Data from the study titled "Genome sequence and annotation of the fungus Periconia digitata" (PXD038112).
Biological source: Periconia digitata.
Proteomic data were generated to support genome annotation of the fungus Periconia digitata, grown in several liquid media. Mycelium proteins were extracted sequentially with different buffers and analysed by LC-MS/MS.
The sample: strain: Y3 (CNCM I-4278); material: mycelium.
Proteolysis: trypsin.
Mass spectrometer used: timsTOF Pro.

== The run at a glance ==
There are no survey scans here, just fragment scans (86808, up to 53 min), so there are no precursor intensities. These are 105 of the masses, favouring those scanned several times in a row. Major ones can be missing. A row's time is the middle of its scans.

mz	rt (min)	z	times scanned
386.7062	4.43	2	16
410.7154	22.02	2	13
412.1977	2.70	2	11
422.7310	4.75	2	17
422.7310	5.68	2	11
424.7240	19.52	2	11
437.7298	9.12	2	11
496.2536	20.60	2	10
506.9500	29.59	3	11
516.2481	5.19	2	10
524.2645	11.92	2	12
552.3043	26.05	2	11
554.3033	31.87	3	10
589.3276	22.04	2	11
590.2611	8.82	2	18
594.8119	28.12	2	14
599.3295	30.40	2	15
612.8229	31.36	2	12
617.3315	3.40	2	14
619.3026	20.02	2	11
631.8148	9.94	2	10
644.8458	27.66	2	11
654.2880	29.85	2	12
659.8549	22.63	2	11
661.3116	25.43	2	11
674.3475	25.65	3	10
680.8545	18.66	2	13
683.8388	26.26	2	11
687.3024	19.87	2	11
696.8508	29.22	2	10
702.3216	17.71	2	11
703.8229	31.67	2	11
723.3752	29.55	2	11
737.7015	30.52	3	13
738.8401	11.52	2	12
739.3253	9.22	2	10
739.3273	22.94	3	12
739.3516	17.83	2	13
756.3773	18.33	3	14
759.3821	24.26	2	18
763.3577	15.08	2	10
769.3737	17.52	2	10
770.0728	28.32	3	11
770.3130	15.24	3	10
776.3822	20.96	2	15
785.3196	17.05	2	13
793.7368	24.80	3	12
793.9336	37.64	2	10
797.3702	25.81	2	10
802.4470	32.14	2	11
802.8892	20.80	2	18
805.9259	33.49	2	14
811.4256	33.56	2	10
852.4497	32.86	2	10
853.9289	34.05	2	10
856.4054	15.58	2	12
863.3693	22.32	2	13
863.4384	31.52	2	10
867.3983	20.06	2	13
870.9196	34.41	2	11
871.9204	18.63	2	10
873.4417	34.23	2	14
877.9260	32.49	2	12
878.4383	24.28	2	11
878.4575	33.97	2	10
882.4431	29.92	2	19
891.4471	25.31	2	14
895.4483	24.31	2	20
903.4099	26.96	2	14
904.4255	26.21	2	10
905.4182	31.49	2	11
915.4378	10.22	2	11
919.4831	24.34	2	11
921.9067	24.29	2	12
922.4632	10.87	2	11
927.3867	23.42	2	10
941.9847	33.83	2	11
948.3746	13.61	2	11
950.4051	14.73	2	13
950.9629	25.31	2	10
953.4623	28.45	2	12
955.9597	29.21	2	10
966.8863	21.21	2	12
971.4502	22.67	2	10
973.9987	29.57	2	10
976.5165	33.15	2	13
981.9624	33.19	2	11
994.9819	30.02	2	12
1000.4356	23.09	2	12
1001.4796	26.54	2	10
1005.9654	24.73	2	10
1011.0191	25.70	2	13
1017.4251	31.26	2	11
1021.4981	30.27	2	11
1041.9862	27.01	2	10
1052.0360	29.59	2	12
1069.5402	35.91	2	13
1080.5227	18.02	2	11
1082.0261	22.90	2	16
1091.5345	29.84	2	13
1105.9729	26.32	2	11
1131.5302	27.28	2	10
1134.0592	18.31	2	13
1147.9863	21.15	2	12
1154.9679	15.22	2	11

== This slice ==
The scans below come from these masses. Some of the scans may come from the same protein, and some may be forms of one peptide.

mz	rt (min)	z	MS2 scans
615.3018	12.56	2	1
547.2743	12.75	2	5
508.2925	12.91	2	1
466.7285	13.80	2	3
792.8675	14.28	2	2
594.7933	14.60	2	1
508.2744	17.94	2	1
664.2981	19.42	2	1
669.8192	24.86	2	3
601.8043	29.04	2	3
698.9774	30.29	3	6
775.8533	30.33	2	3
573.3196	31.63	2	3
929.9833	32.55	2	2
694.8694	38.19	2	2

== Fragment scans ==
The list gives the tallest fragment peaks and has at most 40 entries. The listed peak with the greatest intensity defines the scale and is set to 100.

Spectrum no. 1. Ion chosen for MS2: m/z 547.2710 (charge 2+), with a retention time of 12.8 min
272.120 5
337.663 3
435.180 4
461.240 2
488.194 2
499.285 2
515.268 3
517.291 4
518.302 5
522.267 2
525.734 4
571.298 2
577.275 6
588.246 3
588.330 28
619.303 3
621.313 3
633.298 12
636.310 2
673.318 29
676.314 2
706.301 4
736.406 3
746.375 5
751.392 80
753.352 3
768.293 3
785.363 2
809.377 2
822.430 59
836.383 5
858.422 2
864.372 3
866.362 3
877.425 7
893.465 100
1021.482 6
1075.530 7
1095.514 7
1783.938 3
First choice: AEAAYAEIQK
Assignment confidence: 99%
Protein: Maintenance of telomere capping protein 1 (PDIGIT_LOCUS10976, A0A9W4UKW3)
What each peak is:
272.120 5 b3
337.663 3 unassigned
435.180 4 unassigned
461.240 2 unassigned
488.194 2 unassigned
499.285 2 y4-H2O
515.268 3 unassigned
517.291 4 y4
518.302 5 unassigned
522.267 2 unassigned
525.734 4 unassigned
571.298 2 y5-NH3
577.275 6 unassigned
588.246 3 unassigned
588.330 28 y5
619.303 3 unassigned
621.313 3 unassigned
633.298 12 unassigned
636.310 2 unassigned
673.318 29 unassigned
676.314 2 unassigned
706.301 4 b7
736.406 3 unassigned
746.375 5 unassigned
751.392 80 y6
753.352 3 unassigned
768.293 3 unassigned
785.363 2 unassigned
809.377 2 unassigned
822.430 59 y7
836.383 5 unassigned
858.422 2 unassigned
864.372 3 unassigned
866.362 3 unassigned
877.425 7 unassigned
893.465 100 y8
1021.482 6 unassigned
1075.530 7 unassigned
1095.514 7 unassigned
1783.938 3 unassigned

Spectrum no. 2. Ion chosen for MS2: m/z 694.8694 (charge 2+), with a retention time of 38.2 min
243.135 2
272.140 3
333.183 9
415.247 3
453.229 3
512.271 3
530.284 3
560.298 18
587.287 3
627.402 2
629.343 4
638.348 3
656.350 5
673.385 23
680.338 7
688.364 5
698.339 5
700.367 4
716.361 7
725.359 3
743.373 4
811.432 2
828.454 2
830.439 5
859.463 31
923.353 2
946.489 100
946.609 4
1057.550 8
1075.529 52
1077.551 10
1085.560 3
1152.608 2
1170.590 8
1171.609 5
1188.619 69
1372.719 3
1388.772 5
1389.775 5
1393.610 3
First choice: SILESWLNLEGK
Assignment confidence: 99%
Protein: Eukaryotic translation initiation factor 3 subunit K (PDIGIT_LOCUS11552, A0A9W4UMI3)
What each peak is:
243.135 2 int LE
272.140 3 unassigned
333.183 9 y3
415.247 3 unassigned
453.229 3 unassigned
512.271 3 b5-H2O
530.284 3 b5
560.298 18 y5
587.287 3 unassigned
627.402 2 unassigned
629.343 4 unassigned
638.348 3 unassigned
656.350 5 y6-NH3
673.385 23 y6
680.338 7 unassigned
688.364 5 a6
698.339 5 b6-H2O
700.367 4 unassigned
716.361 7 b6
725.359 3 unassigned
743.373 4 unassigned
811.432 2 b7-H2O
828.454 2 unassigned
830.439 5 unassigned
859.463 31 y7
923.353 2 unassigned
946.489 100 y8
946.609 4 unassigned
1057.550 8 y9-H2O
1075.529 52 y9
1077.551 10 unassigned
1085.560 3 unassigned
1152.608 2 unassigned
1170.590 8 unassigned
1171.609 5 y10-NH3
1188.619 69 y10
1372.719 3 unassigned
1388.772 5 unassigned
1389.775 5 unassigned
1393.610 3 unassigned

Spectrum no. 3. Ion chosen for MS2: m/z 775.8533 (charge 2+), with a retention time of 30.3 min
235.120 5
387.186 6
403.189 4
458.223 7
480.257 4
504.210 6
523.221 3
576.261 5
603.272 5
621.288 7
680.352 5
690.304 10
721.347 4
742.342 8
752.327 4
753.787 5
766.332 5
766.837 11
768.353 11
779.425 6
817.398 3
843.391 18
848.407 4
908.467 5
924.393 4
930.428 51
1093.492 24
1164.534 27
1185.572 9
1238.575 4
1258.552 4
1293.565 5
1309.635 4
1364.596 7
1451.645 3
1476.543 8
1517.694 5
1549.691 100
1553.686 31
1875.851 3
First choice: VSAEAYSTDFFSAR
Assignment confidence: 99%
Protein: Maintenance of telomere capping protein 1 (PDIGIT_LOCUS10976, A0A9W4UKW3)
What each peak is:
235.120 5 unassigned
387.186 6 b4
403.189 4 unassigned
458.223 7 b5
480.257 4 y4
504.210 6 unassigned
523.221 3 unassigned
576.261 5 unassigned
603.272 5 b6-H2O
621.288 7 b6
680.352 5 unassigned
690.304 10 b7-H2O
721.347 4 unassigned
742.342 8 y6
752.327 4 unassigned
753.787 5 unassigned
766.332 5 unassigned
766.837 11 unassigned
768.353 11 unassigned
779.425 6 unassigned
817.398 3 unassigned
843.391 18 y7
848.407 4 unassigned
908.467 5 unassigned
924.393 4 b9
930.428 51 y8
1093.492 24 y9
1164.534 27 y10
1185.572 9 unassigned
1238.575 4 unassigned
1258.552 4 unassigned
1293.565 5 y11
1309.635 4 unassigned
1364.596 7 y12
1451.645 3 y13
1476.543 8 unassigned
1517.694 5 unassigned
1549.691 100 unassigned
1553.686 31 unassigned
1875.851 3 unassigned

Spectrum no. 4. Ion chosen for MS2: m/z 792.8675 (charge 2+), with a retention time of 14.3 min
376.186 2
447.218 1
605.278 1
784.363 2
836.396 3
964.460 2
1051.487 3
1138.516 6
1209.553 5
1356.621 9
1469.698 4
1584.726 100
First choice: DLFASSQTSEDKEK
Assignment confidence: 99%
Protein: Maintenance of telomere capping protein 1 (PDIGIT_LOCUS10976, A0A9W4UKW3)
What each peak is:
376.186 2 b3
447.218 1 b4
605.278 1 y11++
784.363 2 parent-NH3++
836.396 3 y7
964.460 2 y8
1051.487 3 y9
1138.516 6 y10
1209.553 5 y11
1356.621 9 y12
1469.698 4 y13
1584.726 100 parent

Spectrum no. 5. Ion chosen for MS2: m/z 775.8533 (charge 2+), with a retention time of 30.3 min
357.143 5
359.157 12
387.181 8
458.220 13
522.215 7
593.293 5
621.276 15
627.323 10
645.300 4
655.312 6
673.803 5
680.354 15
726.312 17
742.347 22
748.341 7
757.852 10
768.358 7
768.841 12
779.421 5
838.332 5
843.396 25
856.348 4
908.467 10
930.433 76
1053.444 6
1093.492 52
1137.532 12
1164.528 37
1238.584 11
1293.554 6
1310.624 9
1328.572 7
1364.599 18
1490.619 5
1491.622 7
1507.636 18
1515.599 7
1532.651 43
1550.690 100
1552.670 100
Same precursor as scan 3 and at about the same time. The peaks in common include scan 3's b6, y6, y7, y8, y9, y10, y11 and y12.
First choice: VSAEAYSTDFFSAR
Assignment confidence: 99%
Protein: Maintenance of telomere capping protein 1 (PDIGIT_LOCUS10976, A0A9W4UKW3)
What each peak is:
357.143 5 unassigned
359.157 12 unassigned
387.181 8 b4
458.220 13 b5
522.215 7 unassigned
593.293 5 unassigned
621.276 15 b6
627.323 10 y5
645.300 4 unassigned
655.312 6 unassigned
673.803 5 y12-H2O++
680.354 15 unassigned
726.312 17 y13++
742.347 22 y6
748.341 7 unassigned
757.852 10 unassigned
768.358 7 unassigned
768.841 12 unassigned
779.421 5 unassigned
838.332 5 unassigned
843.396 25 y7
856.348 4 unassigned
908.467 10 unassigned
930.433 76 y8
1053.444 6 b10-H2O
1093.492 52 y9
1137.532 12 unassigned
1164.528 37 y10
1238.584 11 unassigned
1293.554 6 y11
1310.624 9 unassigned
1328.572 7 unassigned
1364.599 18 y12
1490.619 5 unassigned
1491.622 7 unassigned
1507.636 18 unassigned
1515.599 7 unassigned
1532.651 43 unassigned
1550.690 100 parent
1552.670 100 unassigned

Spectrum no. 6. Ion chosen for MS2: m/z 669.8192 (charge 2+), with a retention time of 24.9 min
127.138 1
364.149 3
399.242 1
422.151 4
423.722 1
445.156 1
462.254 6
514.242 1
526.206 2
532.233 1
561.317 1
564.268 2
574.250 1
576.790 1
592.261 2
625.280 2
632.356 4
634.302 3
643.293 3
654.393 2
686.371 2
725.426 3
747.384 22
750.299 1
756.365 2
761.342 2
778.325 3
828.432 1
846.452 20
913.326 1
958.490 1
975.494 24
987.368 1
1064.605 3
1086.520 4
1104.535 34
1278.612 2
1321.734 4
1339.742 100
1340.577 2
First choice: none found

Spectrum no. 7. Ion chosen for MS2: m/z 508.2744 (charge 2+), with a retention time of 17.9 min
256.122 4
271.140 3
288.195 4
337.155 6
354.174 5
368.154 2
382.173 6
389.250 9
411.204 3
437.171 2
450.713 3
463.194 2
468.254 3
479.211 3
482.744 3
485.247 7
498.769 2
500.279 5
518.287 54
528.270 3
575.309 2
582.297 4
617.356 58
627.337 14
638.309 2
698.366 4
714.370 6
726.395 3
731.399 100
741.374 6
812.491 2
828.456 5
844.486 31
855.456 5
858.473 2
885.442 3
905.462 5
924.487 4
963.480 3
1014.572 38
First choice: GNLNVETLR
Assignment confidence: 98%
Protein: Maintenance of telomere capping protein 1 (PDIGIT_LOCUS10976, A0A9W4UKW3)
What each peak is:
256.122 4 unassigned
271.140 3 unassigned
288.195 4 unassigned
337.155 6 unassigned
354.174 5 unassigned
368.154 2 unassigned
382.173 6 b4-NH3
389.250 9 y3
411.204 3 unassigned
437.171 2 unassigned
450.713 3 unassigned
463.194 2 unassigned
468.254 3 unassigned
479.211 3 unassigned
482.744 3 unassigned
485.247 7 unassigned
498.769 2 unassigned
500.279 5 y4-H2O
518.287 54 y4
528.270 3 unassigned
575.309 2 unassigned
582.297 4 unassigned
617.356 58 y5
627.337 14 unassigned
638.309 2 unassigned
698.366 4 unassigned
714.370 6 y6-NH3
726.395 3 unassigned
731.399 100 y6
741.374 6 unassigned
812.491 2 unassigned
828.456 5 unassigned
844.486 31 y7
855.456 5 unassigned
858.473 2 unassigned
885.442 3 unassigned
905.462 5 unassigned
924.487 4 unassigned
963.480 3 unassigned
1014.572 38 unassigned

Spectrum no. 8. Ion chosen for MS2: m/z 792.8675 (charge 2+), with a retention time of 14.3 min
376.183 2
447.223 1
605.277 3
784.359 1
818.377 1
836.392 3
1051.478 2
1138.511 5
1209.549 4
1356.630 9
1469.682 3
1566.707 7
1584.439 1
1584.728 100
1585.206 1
The same precursor as scan 4 and at about the same time. Recurring here: that scan's b3, b4, y7, y9, y10, y11 and y11++.
First choice: DLFASSQTSEDKEK
Assignment confidence: 90%
Protein: Maintenance of telomere capping protein 1 (PDIGIT_LOCUS10976, A0A9W4UKW3)
What each peak is:
376.183 2 b3
447.223 1 b4
605.277 3 y11++
784.359 1 parent-NH3++
818.377 1 y7-H2O
836.392 3 y7
1051.478 2 y9
1138.511 5 y10
1209.549 4 y11
1356.630 9 unassigned
1469.682 3 unassigned
1566.707 7 unassigned
1584.439 1 unassigned
1584.728 100 parent
1585.206 1 unassigned

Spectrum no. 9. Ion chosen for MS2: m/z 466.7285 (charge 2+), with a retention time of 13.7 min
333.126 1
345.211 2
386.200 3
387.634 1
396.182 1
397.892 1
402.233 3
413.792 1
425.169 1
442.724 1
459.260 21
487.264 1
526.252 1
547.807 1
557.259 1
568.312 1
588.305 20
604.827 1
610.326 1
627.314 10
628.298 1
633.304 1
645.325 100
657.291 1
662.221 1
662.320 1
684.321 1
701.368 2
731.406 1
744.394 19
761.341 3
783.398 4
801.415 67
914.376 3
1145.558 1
First choice: MGVGEGGIGR
Assignment confidence: 99%
Protein: Maintenance of telomere capping protein 1 (PDIGIT_LOCUS10976, A0A9W4UKW3)
What each peak is:
333.126 1 unassigned
345.211 2 unassigned
386.200 3 unassigned
387.634 1 unassigned
396.182 1 unassigned
397.892 1 unassigned
402.233 3 unassigned
413.792 1 unassigned
425.169 1 unassigned
442.724 1 unassigned
459.260 21 y5
487.264 1 unassigned
526.252 1 unassigned
547.807 1 unassigned
557.259 1 unassigned
568.312 1 unassigned
588.305 20 y6
604.827 1 unassigned
610.326 1 unassigned
627.314 10 y7-H2O
628.298 1 y7-NH3
633.304 1 unassigned
645.325 100 y7
657.291 1 unassigned
662.221 1 unassigned
662.320 1 unassigned
684.321 1 unassigned
701.368 2 unassigned
731.406 1 unassigned
744.394 19 y8
761.341 3 unassigned
783.398 4 y9-H2O
801.415 67 y9
914.376 3 unassigned
1145.558 1 unassigned

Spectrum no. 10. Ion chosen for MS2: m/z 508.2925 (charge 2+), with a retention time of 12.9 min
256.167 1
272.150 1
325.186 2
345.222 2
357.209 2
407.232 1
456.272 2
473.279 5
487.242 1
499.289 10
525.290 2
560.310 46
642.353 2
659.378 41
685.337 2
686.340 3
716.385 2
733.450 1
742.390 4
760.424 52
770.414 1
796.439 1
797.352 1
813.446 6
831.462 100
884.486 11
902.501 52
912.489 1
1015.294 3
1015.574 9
First choice: IAATVSQAVR
Assignment confidence: 99%
Protein: Eukaryotic translation initiation factor 3 subunit K (PDIGIT_LOCUS11552, A0A9W4UMI3)
What each peak is:
256.167 1 unassigned
272.150 1 unassigned
325.186 2 unassigned
345.222 2 y3
357.209 2 b4
407.232 1 y8-H2O++
456.272 2 unassigned
473.279 5 y4
487.242 1 unassigned
499.289 10 parent-H2O++
525.290 2 unassigned
560.310 46 y5
642.353 2 y6-NH3
659.378 41 y6
685.337 2 unassigned
686.340 3 unassigned
716.385 2 unassigned
733.450 1 unassigned
742.390 4 unassigned
760.424 52 y7
770.414 1 unassigned
796.439 1 unassigned
797.352 1 unassigned
813.446 6 y8-H2O
831.462 100 y8
884.486 11 y9-H2O
902.501 52 y9
912.489 1 unassigned
1015.294 3 unassigned
1015.574 9 parent

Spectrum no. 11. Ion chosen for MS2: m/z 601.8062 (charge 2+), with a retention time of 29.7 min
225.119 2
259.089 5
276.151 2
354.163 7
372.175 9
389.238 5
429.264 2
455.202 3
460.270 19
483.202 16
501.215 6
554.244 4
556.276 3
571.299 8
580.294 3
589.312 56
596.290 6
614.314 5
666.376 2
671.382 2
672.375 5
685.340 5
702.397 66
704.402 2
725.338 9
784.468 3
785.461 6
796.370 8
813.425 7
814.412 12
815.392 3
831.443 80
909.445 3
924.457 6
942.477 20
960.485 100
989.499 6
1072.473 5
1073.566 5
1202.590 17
First choice: ELEELEALEK
Assignment confidence: 99%
Protein: Maintenance of telomere capping protein 1 (PDIGIT_LOCUS10976, A0A9W4UKW3)
What each peak is:
225.119 2 b2-H2O
259.089 5 int EE
276.151 2 y2
354.163 7 b3-H2O
372.175 9 b3
389.238 5 y3
429.264 2 unassigned
455.202 3 unassigned
460.270 19 y4
483.202 16 b4-H2O
501.215 6 b4
554.244 4 unassigned
556.276 3 unassigned
571.299 8 y5-H2O
580.294 3 unassigned
589.312 56 y5
596.290 6 b5-H2O
614.314 5 unassigned
666.376 2 unassigned
671.382 2 unassigned
672.375 5 unassigned
685.340 5 unassigned
702.397 66 y6
704.402 2 unassigned
725.338 9 b6-H2O
784.468 3 unassigned
785.461 6 unassigned
796.370 8 b7-H2O
813.425 7 y7-H2O
814.412 12 y7-NH3
815.392 3 unassigned
831.443 80 y7
909.445 3 b8-H2O
924.457 6 unassigned
942.477 20 y8-H2O
960.485 100 y8
989.499 6 unassigned
1072.473 5 unassigned
1073.566 5 y9
1202.590 17 unassigned

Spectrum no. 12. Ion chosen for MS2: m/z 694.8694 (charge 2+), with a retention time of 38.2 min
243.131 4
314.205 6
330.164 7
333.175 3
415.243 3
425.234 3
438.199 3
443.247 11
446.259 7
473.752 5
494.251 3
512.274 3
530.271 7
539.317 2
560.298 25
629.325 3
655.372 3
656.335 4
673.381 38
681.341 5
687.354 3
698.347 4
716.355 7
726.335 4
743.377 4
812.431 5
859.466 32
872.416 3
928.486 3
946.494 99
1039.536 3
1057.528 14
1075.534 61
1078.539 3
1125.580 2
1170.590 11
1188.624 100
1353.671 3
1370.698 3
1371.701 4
The same precursor as scan 2 and at about the same time. Recurring here: scan 2's b6, y3, y5, y6, y7, y8, y9 and y10.
First choice: SILESWLNLEGK
Assignment confidence: 99%
Protein: Eukaryotic translation initiation factor 3 subunit K (PDIGIT_LOCUS11552, A0A9W4UMI3)
What each peak is:
243.131 4 int LE
314.205 6 b3
330.164 7 int LES
333.175 3 y3
415.243 3 unassigned
425.234 3 b4-H2O
438.199 3 unassigned
443.247 11 b4
446.259 7 y4
473.752 5 y8++
494.251 3 unassigned
512.274 3 b5-H2O
530.271 7 b5
539.317 2 unassigned
560.298 25 y5
629.325 3 unassigned
655.372 3 y6-H2O
656.335 4 unassigned
673.381 38 y6
681.341 5 unassigned
687.354 3 unassigned
698.347 4 b6-H2O
716.355 7 b6
726.335 4 unassigned
743.377 4 unassigned
812.431 5 unassigned
859.466 32 y7
872.416 3 unassigned
928.486 3 y8-H2O
946.494 99 y8
1039.536 3 b9-NH3
1057.528 14 y9-H2O
1075.534 61 y9
1078.539 3 unassigned
1125.580 2 unassigned
1170.590 11 unassigned
1188.624 100 y10
1353.671 3 unassigned
1370.698 3 unassigned
1371.701 4 unassigned

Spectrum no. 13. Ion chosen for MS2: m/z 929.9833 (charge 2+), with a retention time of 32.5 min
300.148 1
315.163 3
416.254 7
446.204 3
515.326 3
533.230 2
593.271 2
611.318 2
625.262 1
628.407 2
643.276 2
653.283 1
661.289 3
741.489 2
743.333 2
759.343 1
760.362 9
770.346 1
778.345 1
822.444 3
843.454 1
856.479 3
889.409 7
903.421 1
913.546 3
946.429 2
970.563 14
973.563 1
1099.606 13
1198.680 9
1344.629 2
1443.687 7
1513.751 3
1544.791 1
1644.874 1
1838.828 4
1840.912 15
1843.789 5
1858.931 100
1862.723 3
First choice: SQVMSQVEGGDLLVIQR
Assignment confidence: 99%
Protein: Maintenance of telomere capping protein 1 (PDIGIT_LOCUS10976, A0A9W4UKW3)
What each peak is:
300.148 1 unassigned
315.163 3 b3
416.254 7 y3
446.204 3 b4
515.326 3 y4
533.230 2 b5
593.271 2 unassigned
611.318 2 unassigned
625.262 1 unassigned
628.407 2 y5
643.276 2 b6-H2O
653.283 1 unassigned
661.289 3 b6
741.489 2 y6
743.333 2 b7-NH3
759.343 1 unassigned
760.362 9 b7
770.346 1 unassigned
778.345 1 unassigned
822.444 3 y15++
843.454 1 unassigned
856.479 3 unassigned
889.409 7 b8
903.421 1 unassigned
913.546 3 y8
946.429 2 b9
970.563 14 y9
973.563 1 unassigned
1099.606 13 y10
1198.680 9 y11
1344.629 2 b13
1443.687 7 b14
1513.751 3 unassigned
1544.791 1 y14
1644.874 1 unassigned
1838.828 4 unassigned
1840.912 15 unassigned
1843.789 5 unassigned
1858.931 100 unassigned
1862.723 3 unassigned

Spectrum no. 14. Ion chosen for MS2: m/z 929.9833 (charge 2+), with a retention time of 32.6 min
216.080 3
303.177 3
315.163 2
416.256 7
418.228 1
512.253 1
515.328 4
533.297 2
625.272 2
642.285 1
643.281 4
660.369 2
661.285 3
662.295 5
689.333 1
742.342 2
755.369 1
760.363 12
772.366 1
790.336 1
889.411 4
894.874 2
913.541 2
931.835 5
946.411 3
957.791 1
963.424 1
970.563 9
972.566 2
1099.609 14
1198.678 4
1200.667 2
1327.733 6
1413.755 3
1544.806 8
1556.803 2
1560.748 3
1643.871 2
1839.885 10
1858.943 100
Same precursor as scan 13 and at about the same time. Shared peaks include scan 13's b9, y3, y4, y8, y9, y10, y11 and y14.
First choice: SQVMSQVEGGDLLVIQR
Assignment confidence: 99%
Protein: Maintenance of telomere capping protein 1 (PDIGIT_LOCUS10976, A0A9W4UKW3)
What each peak is:
216.080 3 unassigned
303.177 3 y2
315.163 2 b3
416.256 7 y3
418.228 1 unassigned
512.253 1 unassigned
515.328 4 y4
533.297 2 unassigned
625.272 2 unassigned
642.285 1 unassigned
643.281 4 b6-H2O
660.369 2 unassigned
661.285 3 b6
662.295 5 unassigned
689.333 1 unassigned
742.342 2 b7-H2O
755.369 1 unassigned
760.363 12 b7
772.366 1 unassigned
790.336 1 unassigned
889.411 4 b8
894.874 2 unassigned
913.541 2 y8
931.835 5 unassigned
946.411 3 b9
957.791 1 unassigned
963.424 1 unassigned
970.563 9 y9
972.566 2 unassigned
1099.609 14 y10
1198.678 4 y11
1200.667 2 unassigned
1327.733 6 unassigned
1413.755 3 y13
1544.806 8 y14
1556.803 2 b15
1560.748 3 unassigned
1643.871 2 y15
1839.885 10 unassigned
1858.943 100 unassigned

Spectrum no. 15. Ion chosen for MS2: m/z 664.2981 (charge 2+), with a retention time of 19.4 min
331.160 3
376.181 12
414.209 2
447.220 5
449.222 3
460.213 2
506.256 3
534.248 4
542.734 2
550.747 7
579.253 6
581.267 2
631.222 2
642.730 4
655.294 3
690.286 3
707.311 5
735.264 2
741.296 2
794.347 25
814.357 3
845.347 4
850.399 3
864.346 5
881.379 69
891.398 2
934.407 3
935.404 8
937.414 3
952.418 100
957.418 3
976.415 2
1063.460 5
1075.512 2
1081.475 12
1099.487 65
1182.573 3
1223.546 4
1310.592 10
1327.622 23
Compared with scan 4, the neutral mass is about 257.14 Da lighter. Recurring here: scan 4's b3 and b4. Shifted by that mass: that scan's y7 to 579.253 (y5 here), y8 to 707.311 (y6 here), y9 to 794.347 (y7 here), y10 to 881.379 (y8 here), y11 to 952.418 (y9 here).
First choice: DLFASSQTSEDK
Assignment confidence: 99%
Protein: Maintenance of telomere capping protein 1 (PDIGIT_LOCUS10976, A0A9W4UKW3)
What each peak is:
331.160 3 unassigned
376.181 12 b3
414.209 2 unassigned
447.220 5 b4
449.222 3 unassigned
460.213 2 unassigned
506.256 3 a5
534.248 4 b5
542.734 2 unassigned
550.747 7 unassigned
579.253 6 y5
581.267 2 unassigned
631.222 2 unassigned
642.730 4 unassigned
655.294 3 parent-H2O++
690.286 3 y6-NH3
707.311 5 y6
735.264 2 unassigned
741.296 2 unassigned
794.347 25 y7
814.357 3 unassigned
845.347 4 unassigned
850.399 3 b8
864.346 5 y8-NH3
881.379 69 y8
891.398 2 unassigned
934.407 3 y9-H2O
935.404 8 y9-NH3
937.414 3 b9
952.418 100 y9
957.418 3 unassigned
976.415 2 unassigned
1063.460 5 unassigned
1075.512 2 unassigned
1081.475 12 y10-H2O
1099.487 65 y10
1182.573 3 unassigned
1223.546 4 unassigned
1310.592 10 unassigned
1327.622 23 unassigned

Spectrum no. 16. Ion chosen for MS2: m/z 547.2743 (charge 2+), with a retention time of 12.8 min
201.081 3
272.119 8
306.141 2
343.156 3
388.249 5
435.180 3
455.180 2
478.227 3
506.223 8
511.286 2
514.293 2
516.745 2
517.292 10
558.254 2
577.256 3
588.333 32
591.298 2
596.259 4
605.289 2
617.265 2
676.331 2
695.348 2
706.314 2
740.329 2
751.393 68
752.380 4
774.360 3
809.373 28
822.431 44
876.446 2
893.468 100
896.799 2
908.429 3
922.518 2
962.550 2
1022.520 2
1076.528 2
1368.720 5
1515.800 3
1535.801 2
The same precursor as scan 1 and at about the same time. Shared peaks include that scan's b3, b7, y4, y5, y6, y7 and y8.
First choice: AEAAYAEIQK
Assignment confidence: 99%
Protein: Maintenance of telomere capping protein 1 (PDIGIT_LOCUS10976, A0A9W4UKW3)
What each peak is:
201.081 3 unassigned
272.119 8 b3
306.141 2 int AAY
343.156 3 b4
388.249 5 y3
435.180 3 unassigned
455.180 2 unassigned
478.227 3 a5
506.223 8 b5
511.286 2 unassigned
514.293 2 unassigned
516.745 2 unassigned
517.292 10 y4
558.254 2 unassigned
577.256 3 b6
588.333 32 y5
591.298 2 unassigned
596.259 4 unassigned
605.289 2 unassigned
617.265 2 unassigned
676.331 2 unassigned
695.348 2 unassigned
706.314 2 b7
740.329 2 unassigned
751.393 68 y6
752.380 4 unassigned
774.360 3 unassigned
809.373 28 unassigned
822.431 44 y7
876.446 2 y8-NH3
893.468 100 y8
896.799 2 unassigned
908.429 3 unassigned
922.518 2 unassigned
962.550 2 unassigned
1022.520 2 y9
1076.528 2 unassigned
1368.720 5 unassigned
1515.800 3 unassigned
1535.801 2 unassigned

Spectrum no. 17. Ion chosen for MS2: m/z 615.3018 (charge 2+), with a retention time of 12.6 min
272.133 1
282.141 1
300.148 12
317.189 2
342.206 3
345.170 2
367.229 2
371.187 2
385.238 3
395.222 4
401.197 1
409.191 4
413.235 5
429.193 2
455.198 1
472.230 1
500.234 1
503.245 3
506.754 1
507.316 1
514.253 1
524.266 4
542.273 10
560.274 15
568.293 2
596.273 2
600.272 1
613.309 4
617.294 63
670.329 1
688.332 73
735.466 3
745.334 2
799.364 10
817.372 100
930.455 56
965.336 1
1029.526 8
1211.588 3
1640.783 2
First choice: EAVIEAGGGEAAR
Assignment confidence: 99%
Protein: Maintenance of telomere capping protein 1 (PDIGIT_LOCUS10976, A0A9W4UKW3)
What each peak is:
272.133 1 y6-NH3++
282.141 1 b3-H2O
300.148 12 y7-H2O++
317.189 2 y3
342.206 3 unassigned
345.170 2 unassigned
367.229 2 unassigned
371.187 2 int IEAG
385.238 3 a4
395.222 4 b4-H2O
401.197 1 unassigned
409.191 4 y9++
413.235 5 b4
429.193 2 unassigned
455.198 1 unassigned
472.230 1 unassigned
500.234 1 unassigned
503.245 3 y5
506.754 1 y11-NH3++
507.316 1 unassigned
514.253 1 unassigned
524.266 4 b5-H2O
542.273 10 b5
560.274 15 y6
568.293 2 unassigned
596.273 2 unassigned
600.272 1 y7-NH3
613.309 4 b6
617.294 63 y7
670.329 1 b7
688.332 73 y8
735.466 3 unassigned
745.334 2 unassigned
799.364 10 y9-H2O
817.372 100 y9
930.455 56 y10
965.336 1 unassigned
1029.526 8 y11
1211.588 3 unassigned
1640.783 2 unassigned

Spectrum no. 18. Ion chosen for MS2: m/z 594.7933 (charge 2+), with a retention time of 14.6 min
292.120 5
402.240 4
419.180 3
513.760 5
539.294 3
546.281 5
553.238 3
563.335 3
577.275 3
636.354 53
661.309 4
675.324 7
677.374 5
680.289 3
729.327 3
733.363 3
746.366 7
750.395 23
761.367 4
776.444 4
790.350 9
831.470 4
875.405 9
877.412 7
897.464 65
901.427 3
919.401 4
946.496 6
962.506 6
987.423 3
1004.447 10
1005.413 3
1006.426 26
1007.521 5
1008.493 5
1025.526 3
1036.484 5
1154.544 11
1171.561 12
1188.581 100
First choice: YQFNPHLNR
Assignment confidence: 99%
Protein: Eukaryotic translation initiation factor 3 subunit K (PDIGIT_LOCUS11552, A0A9W4UMI3)
What each peak is:
292.120 5 unassigned
402.240 4 y3
419.180 3 unassigned
513.760 5 unassigned
539.294 3 unassigned
546.281 5 unassigned
553.238 3 b4
563.335 3 unassigned
577.275 3 unassigned
636.354 53 y5
661.309 4 unassigned
675.324 7 unassigned
677.374 5 unassigned
680.289 3 unassigned
729.327 3 unassigned
733.363 3 y6-NH3
746.366 7 unassigned
750.395 23 y6
761.367 4 unassigned
776.444 4 unassigned
790.350 9 unassigned
831.470 4 unassigned
875.405 9 unassigned
877.412 7 unassigned
897.464 65 y7
901.427 3 unassigned
919.401 4 unassigned
946.496 6 unassigned
962.506 6 unassigned
987.423 3 unassigned
1004.447 10 unassigned
1005.413 3 unassigned
1006.426 26 unassigned
1007.521 5 unassigned
1008.493 5 y8-NH3
1025.526 3 y8
1036.484 5 unassigned
1154.544 11 unassigned
1171.561 12 unassigned
1188.581 100 parent

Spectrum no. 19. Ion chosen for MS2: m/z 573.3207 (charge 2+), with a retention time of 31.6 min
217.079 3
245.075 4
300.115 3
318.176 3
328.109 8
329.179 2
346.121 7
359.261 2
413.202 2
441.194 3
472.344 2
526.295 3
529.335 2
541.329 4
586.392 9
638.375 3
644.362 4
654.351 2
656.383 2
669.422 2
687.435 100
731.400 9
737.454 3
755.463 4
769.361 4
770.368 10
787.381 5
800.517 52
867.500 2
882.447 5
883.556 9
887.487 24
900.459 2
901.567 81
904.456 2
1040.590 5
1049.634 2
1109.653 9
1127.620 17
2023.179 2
First choice: DETITNILVK
Assignment confidence: 99%
Protein: Eukaryotic translation initiation factor 3 subunit K (PDIGIT_LOCUS11552, A0A9W4UMI3)
What each peak is:
217.079 3 a2
245.075 4 b2
300.115 3 unassigned
318.176 3 unassigned
328.109 8 b3-H2O
329.179 2 int ITN
346.121 7 b3
359.261 2 y3
413.202 2 unassigned
441.194 3 b4-H2O
472.344 2 y4
526.295 3 unassigned
529.335 2 unassigned
541.329 4 unassigned
586.392 9 y5
638.375 3 unassigned
644.362 4 unassigned
654.351 2 unassigned
656.383 2 unassigned
669.422 2 y6-H2O
687.435 100 y6
731.400 9 unassigned
737.454 3 unassigned
755.463 4 unassigned
769.361 4 b7-H2O
770.368 10 unassigned
787.381 5 b7
800.517 52 y7
867.500 2 unassigned
882.447 5 b8-H2O
883.556 9 y8-H2O
887.487 24 unassigned
900.459 2 b8
901.567 81 y8
904.456 2 unassigned
1040.590 5 unassigned
1049.634 2 unassigned
1109.653 9 unassigned
1127.620 17 unassigned
2023.179 2 unassigned

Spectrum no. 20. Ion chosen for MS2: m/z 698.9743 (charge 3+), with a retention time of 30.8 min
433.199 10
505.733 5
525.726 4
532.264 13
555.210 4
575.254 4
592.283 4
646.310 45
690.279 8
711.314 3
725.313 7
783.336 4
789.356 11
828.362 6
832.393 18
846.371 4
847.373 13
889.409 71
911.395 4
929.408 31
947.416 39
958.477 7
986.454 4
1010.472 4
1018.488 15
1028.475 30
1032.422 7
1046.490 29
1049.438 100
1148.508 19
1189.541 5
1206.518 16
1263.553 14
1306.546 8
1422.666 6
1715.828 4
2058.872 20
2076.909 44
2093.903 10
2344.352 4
First choice: EFEHFVGTVC(+57.02)GWNVDGNK
Assignment confidence: 99%
Protein: Eukaryotic translation initiation factor 3 subunit K (PDIGIT_LOCUS11552, A0A9W4UMI3)
What each peak is:
433.199 10 y4
505.733 5 unassigned
525.726 4 unassigned
532.264 13 y5
555.210 4 unassigned
575.254 4 unassigned
592.283 4 unassigned
646.310 45 y6
690.279 8 b5
711.314 3 unassigned
725.313 7 b12++
783.336 4 unassigned
789.356 11 b6
828.362 6 b7-H2O
832.393 18 y7
846.371 4 b7
847.373 13 unassigned
889.409 71 y8
911.395 4 unassigned
929.408 31 b8-H2O
947.416 39 b8
958.477 7 unassigned
986.454 4 unassigned
1010.472 4 unassigned
1018.488 15 a9
1028.475 30 b9-H2O
1032.422 7 y9-NH3
1046.490 29 b9
1049.438 100 y9
1148.508 19 y10
1189.541 5 unassigned
1206.518 16 b10
1263.553 14 b11
1306.546 8 unassigned
1422.666 6 unassigned
1715.828 4 unassigned
2058.872 20 unassigned
2076.909 44 unassigned
2093.903 10 unassigned
2344.352 4 unassigned

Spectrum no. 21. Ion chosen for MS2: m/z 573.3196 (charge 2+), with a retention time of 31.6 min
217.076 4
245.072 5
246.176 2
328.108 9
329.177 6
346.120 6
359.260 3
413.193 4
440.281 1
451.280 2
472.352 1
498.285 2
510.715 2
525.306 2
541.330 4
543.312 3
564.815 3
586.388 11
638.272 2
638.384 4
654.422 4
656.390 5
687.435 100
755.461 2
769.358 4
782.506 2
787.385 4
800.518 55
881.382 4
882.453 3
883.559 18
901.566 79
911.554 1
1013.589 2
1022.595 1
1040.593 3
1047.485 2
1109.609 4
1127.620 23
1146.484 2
The same precursor as scan 19 and at about the same time. Shared peaks include scan 19's b3, b7, y3, y4, y5, y6, y7 and y8.
First choice: DETITNILVK
Assignment confidence: 99%
Protein: Eukaryotic translation initiation factor 3 subunit K (PDIGIT_LOCUS11552, A0A9W4UMI3)
What each peak is:
217.076 4 a2
245.072 5 b2
246.176 2 y2
328.108 9 b3-H2O
329.177 6 int ITN
346.120 6 b3
359.260 3 y3
413.193 4 unassigned
440.281 1 int NILV
451.280 2 y8++
472.352 1 y4
498.285 2 unassigned
510.715 2 unassigned
525.306 2 unassigned
541.330 4 unassigned
543.312 3 unassigned
564.815 3 parent-NH3++
586.388 11 y5
638.272 2 unassigned
638.384 4 unassigned
654.422 4 unassigned
656.390 5 unassigned
687.435 100 y6
755.461 2 unassigned
769.358 4 b7-H2O
782.506 2 y7-H2O
787.385 4 b7
800.518 55 y7
881.382 4 unassigned
882.453 3 b8-H2O
883.559 18 y8-H2O
901.566 79 y8
911.554 1 unassigned
1013.589 2 y9-NH3
1022.595 1 unassigned
1040.593 3 unassigned
1047.485 2 unassigned
1109.609 4 unassigned
1127.620 23 unassigned
1146.484 2 unassigned

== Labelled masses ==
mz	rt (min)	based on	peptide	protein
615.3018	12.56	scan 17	EAVIEAGGGEAAR	Maintenance of telomere capping protein 1 (A0A9W4UKW3)
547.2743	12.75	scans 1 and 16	AEAAYAEIQK	Maintenance of telomere capping protein 1 (A0A9W4UKW3)
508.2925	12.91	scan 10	IAATVSQAVR	Eukaryotic translation initiation factor 3 subunit K (A0A9W4UMI3)
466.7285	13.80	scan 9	MGVGEGGIGR	Maintenance of telomere capping protein 1 (A0A9W4UKW3)
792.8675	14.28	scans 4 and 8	DLFASSQTSEDKEK	Maintenance of telomere capping protein 1 (A0A9W4UKW3)
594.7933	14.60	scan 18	YQFNPHLNR	Eukaryotic translation initiation factor 3 subunit K (A0A9W4UMI3)
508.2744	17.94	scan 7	GNLNVETLR	Maintenance of telomere capping protein 1 (A0A9W4UKW3)
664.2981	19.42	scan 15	DLFASSQTSEDK	Maintenance of telomere capping protein 1 (A0A9W4UKW3)
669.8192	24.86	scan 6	no label	-
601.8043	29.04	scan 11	ELEELEALEK	Maintenance of telomere capping protein 1 (A0A9W4UKW3)
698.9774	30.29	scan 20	EFEHFVGTVC(+57.02)GWNVDGNK	Eukaryotic translation initiation factor 3 subunit K (A0A9W4UMI3)
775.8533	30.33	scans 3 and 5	VSAEAYSTDFFSAR	Maintenance of telomere capping protein 1 (A0A9W4UKW3)
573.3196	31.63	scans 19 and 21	DETITNILVK	Eukaryotic translation initiation factor 3 subunit K (A0A9W4UMI3)
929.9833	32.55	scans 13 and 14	SQVMSQVEGGDLLVIQR	Maintenance of telomere capping protein 1 (A0A9W4UKW3)
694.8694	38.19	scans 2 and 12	SILESWLNLEGK	Eukaryotic translation initiation factor 3 subunit K (A0A9W4UMI3)

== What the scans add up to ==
- Scans 1, 3, 4, 5, 7, 8, 9, 11, 13, 14, 15, 16 and 17: 9 peptides of Maintenance of telomere capping protein 1 (PDIGIT_LOCUS10976, A0A9W4UKW3). These scans cover residues 53-62, 150-159, 172-180, 234-250, 300-313, 352-365, 470-479 and 484-496 of its 500 residues.
- Scans 2, 10, 12, 18, 19, 20 and 21: 5 peptides of Eukaryotic translation initiation factor 3 subunit K (PDIGIT_LOCUS11552, A0A9W4UMI3). These scans cover residues 58-76, 165-174 and 179-208 of its 245 residues.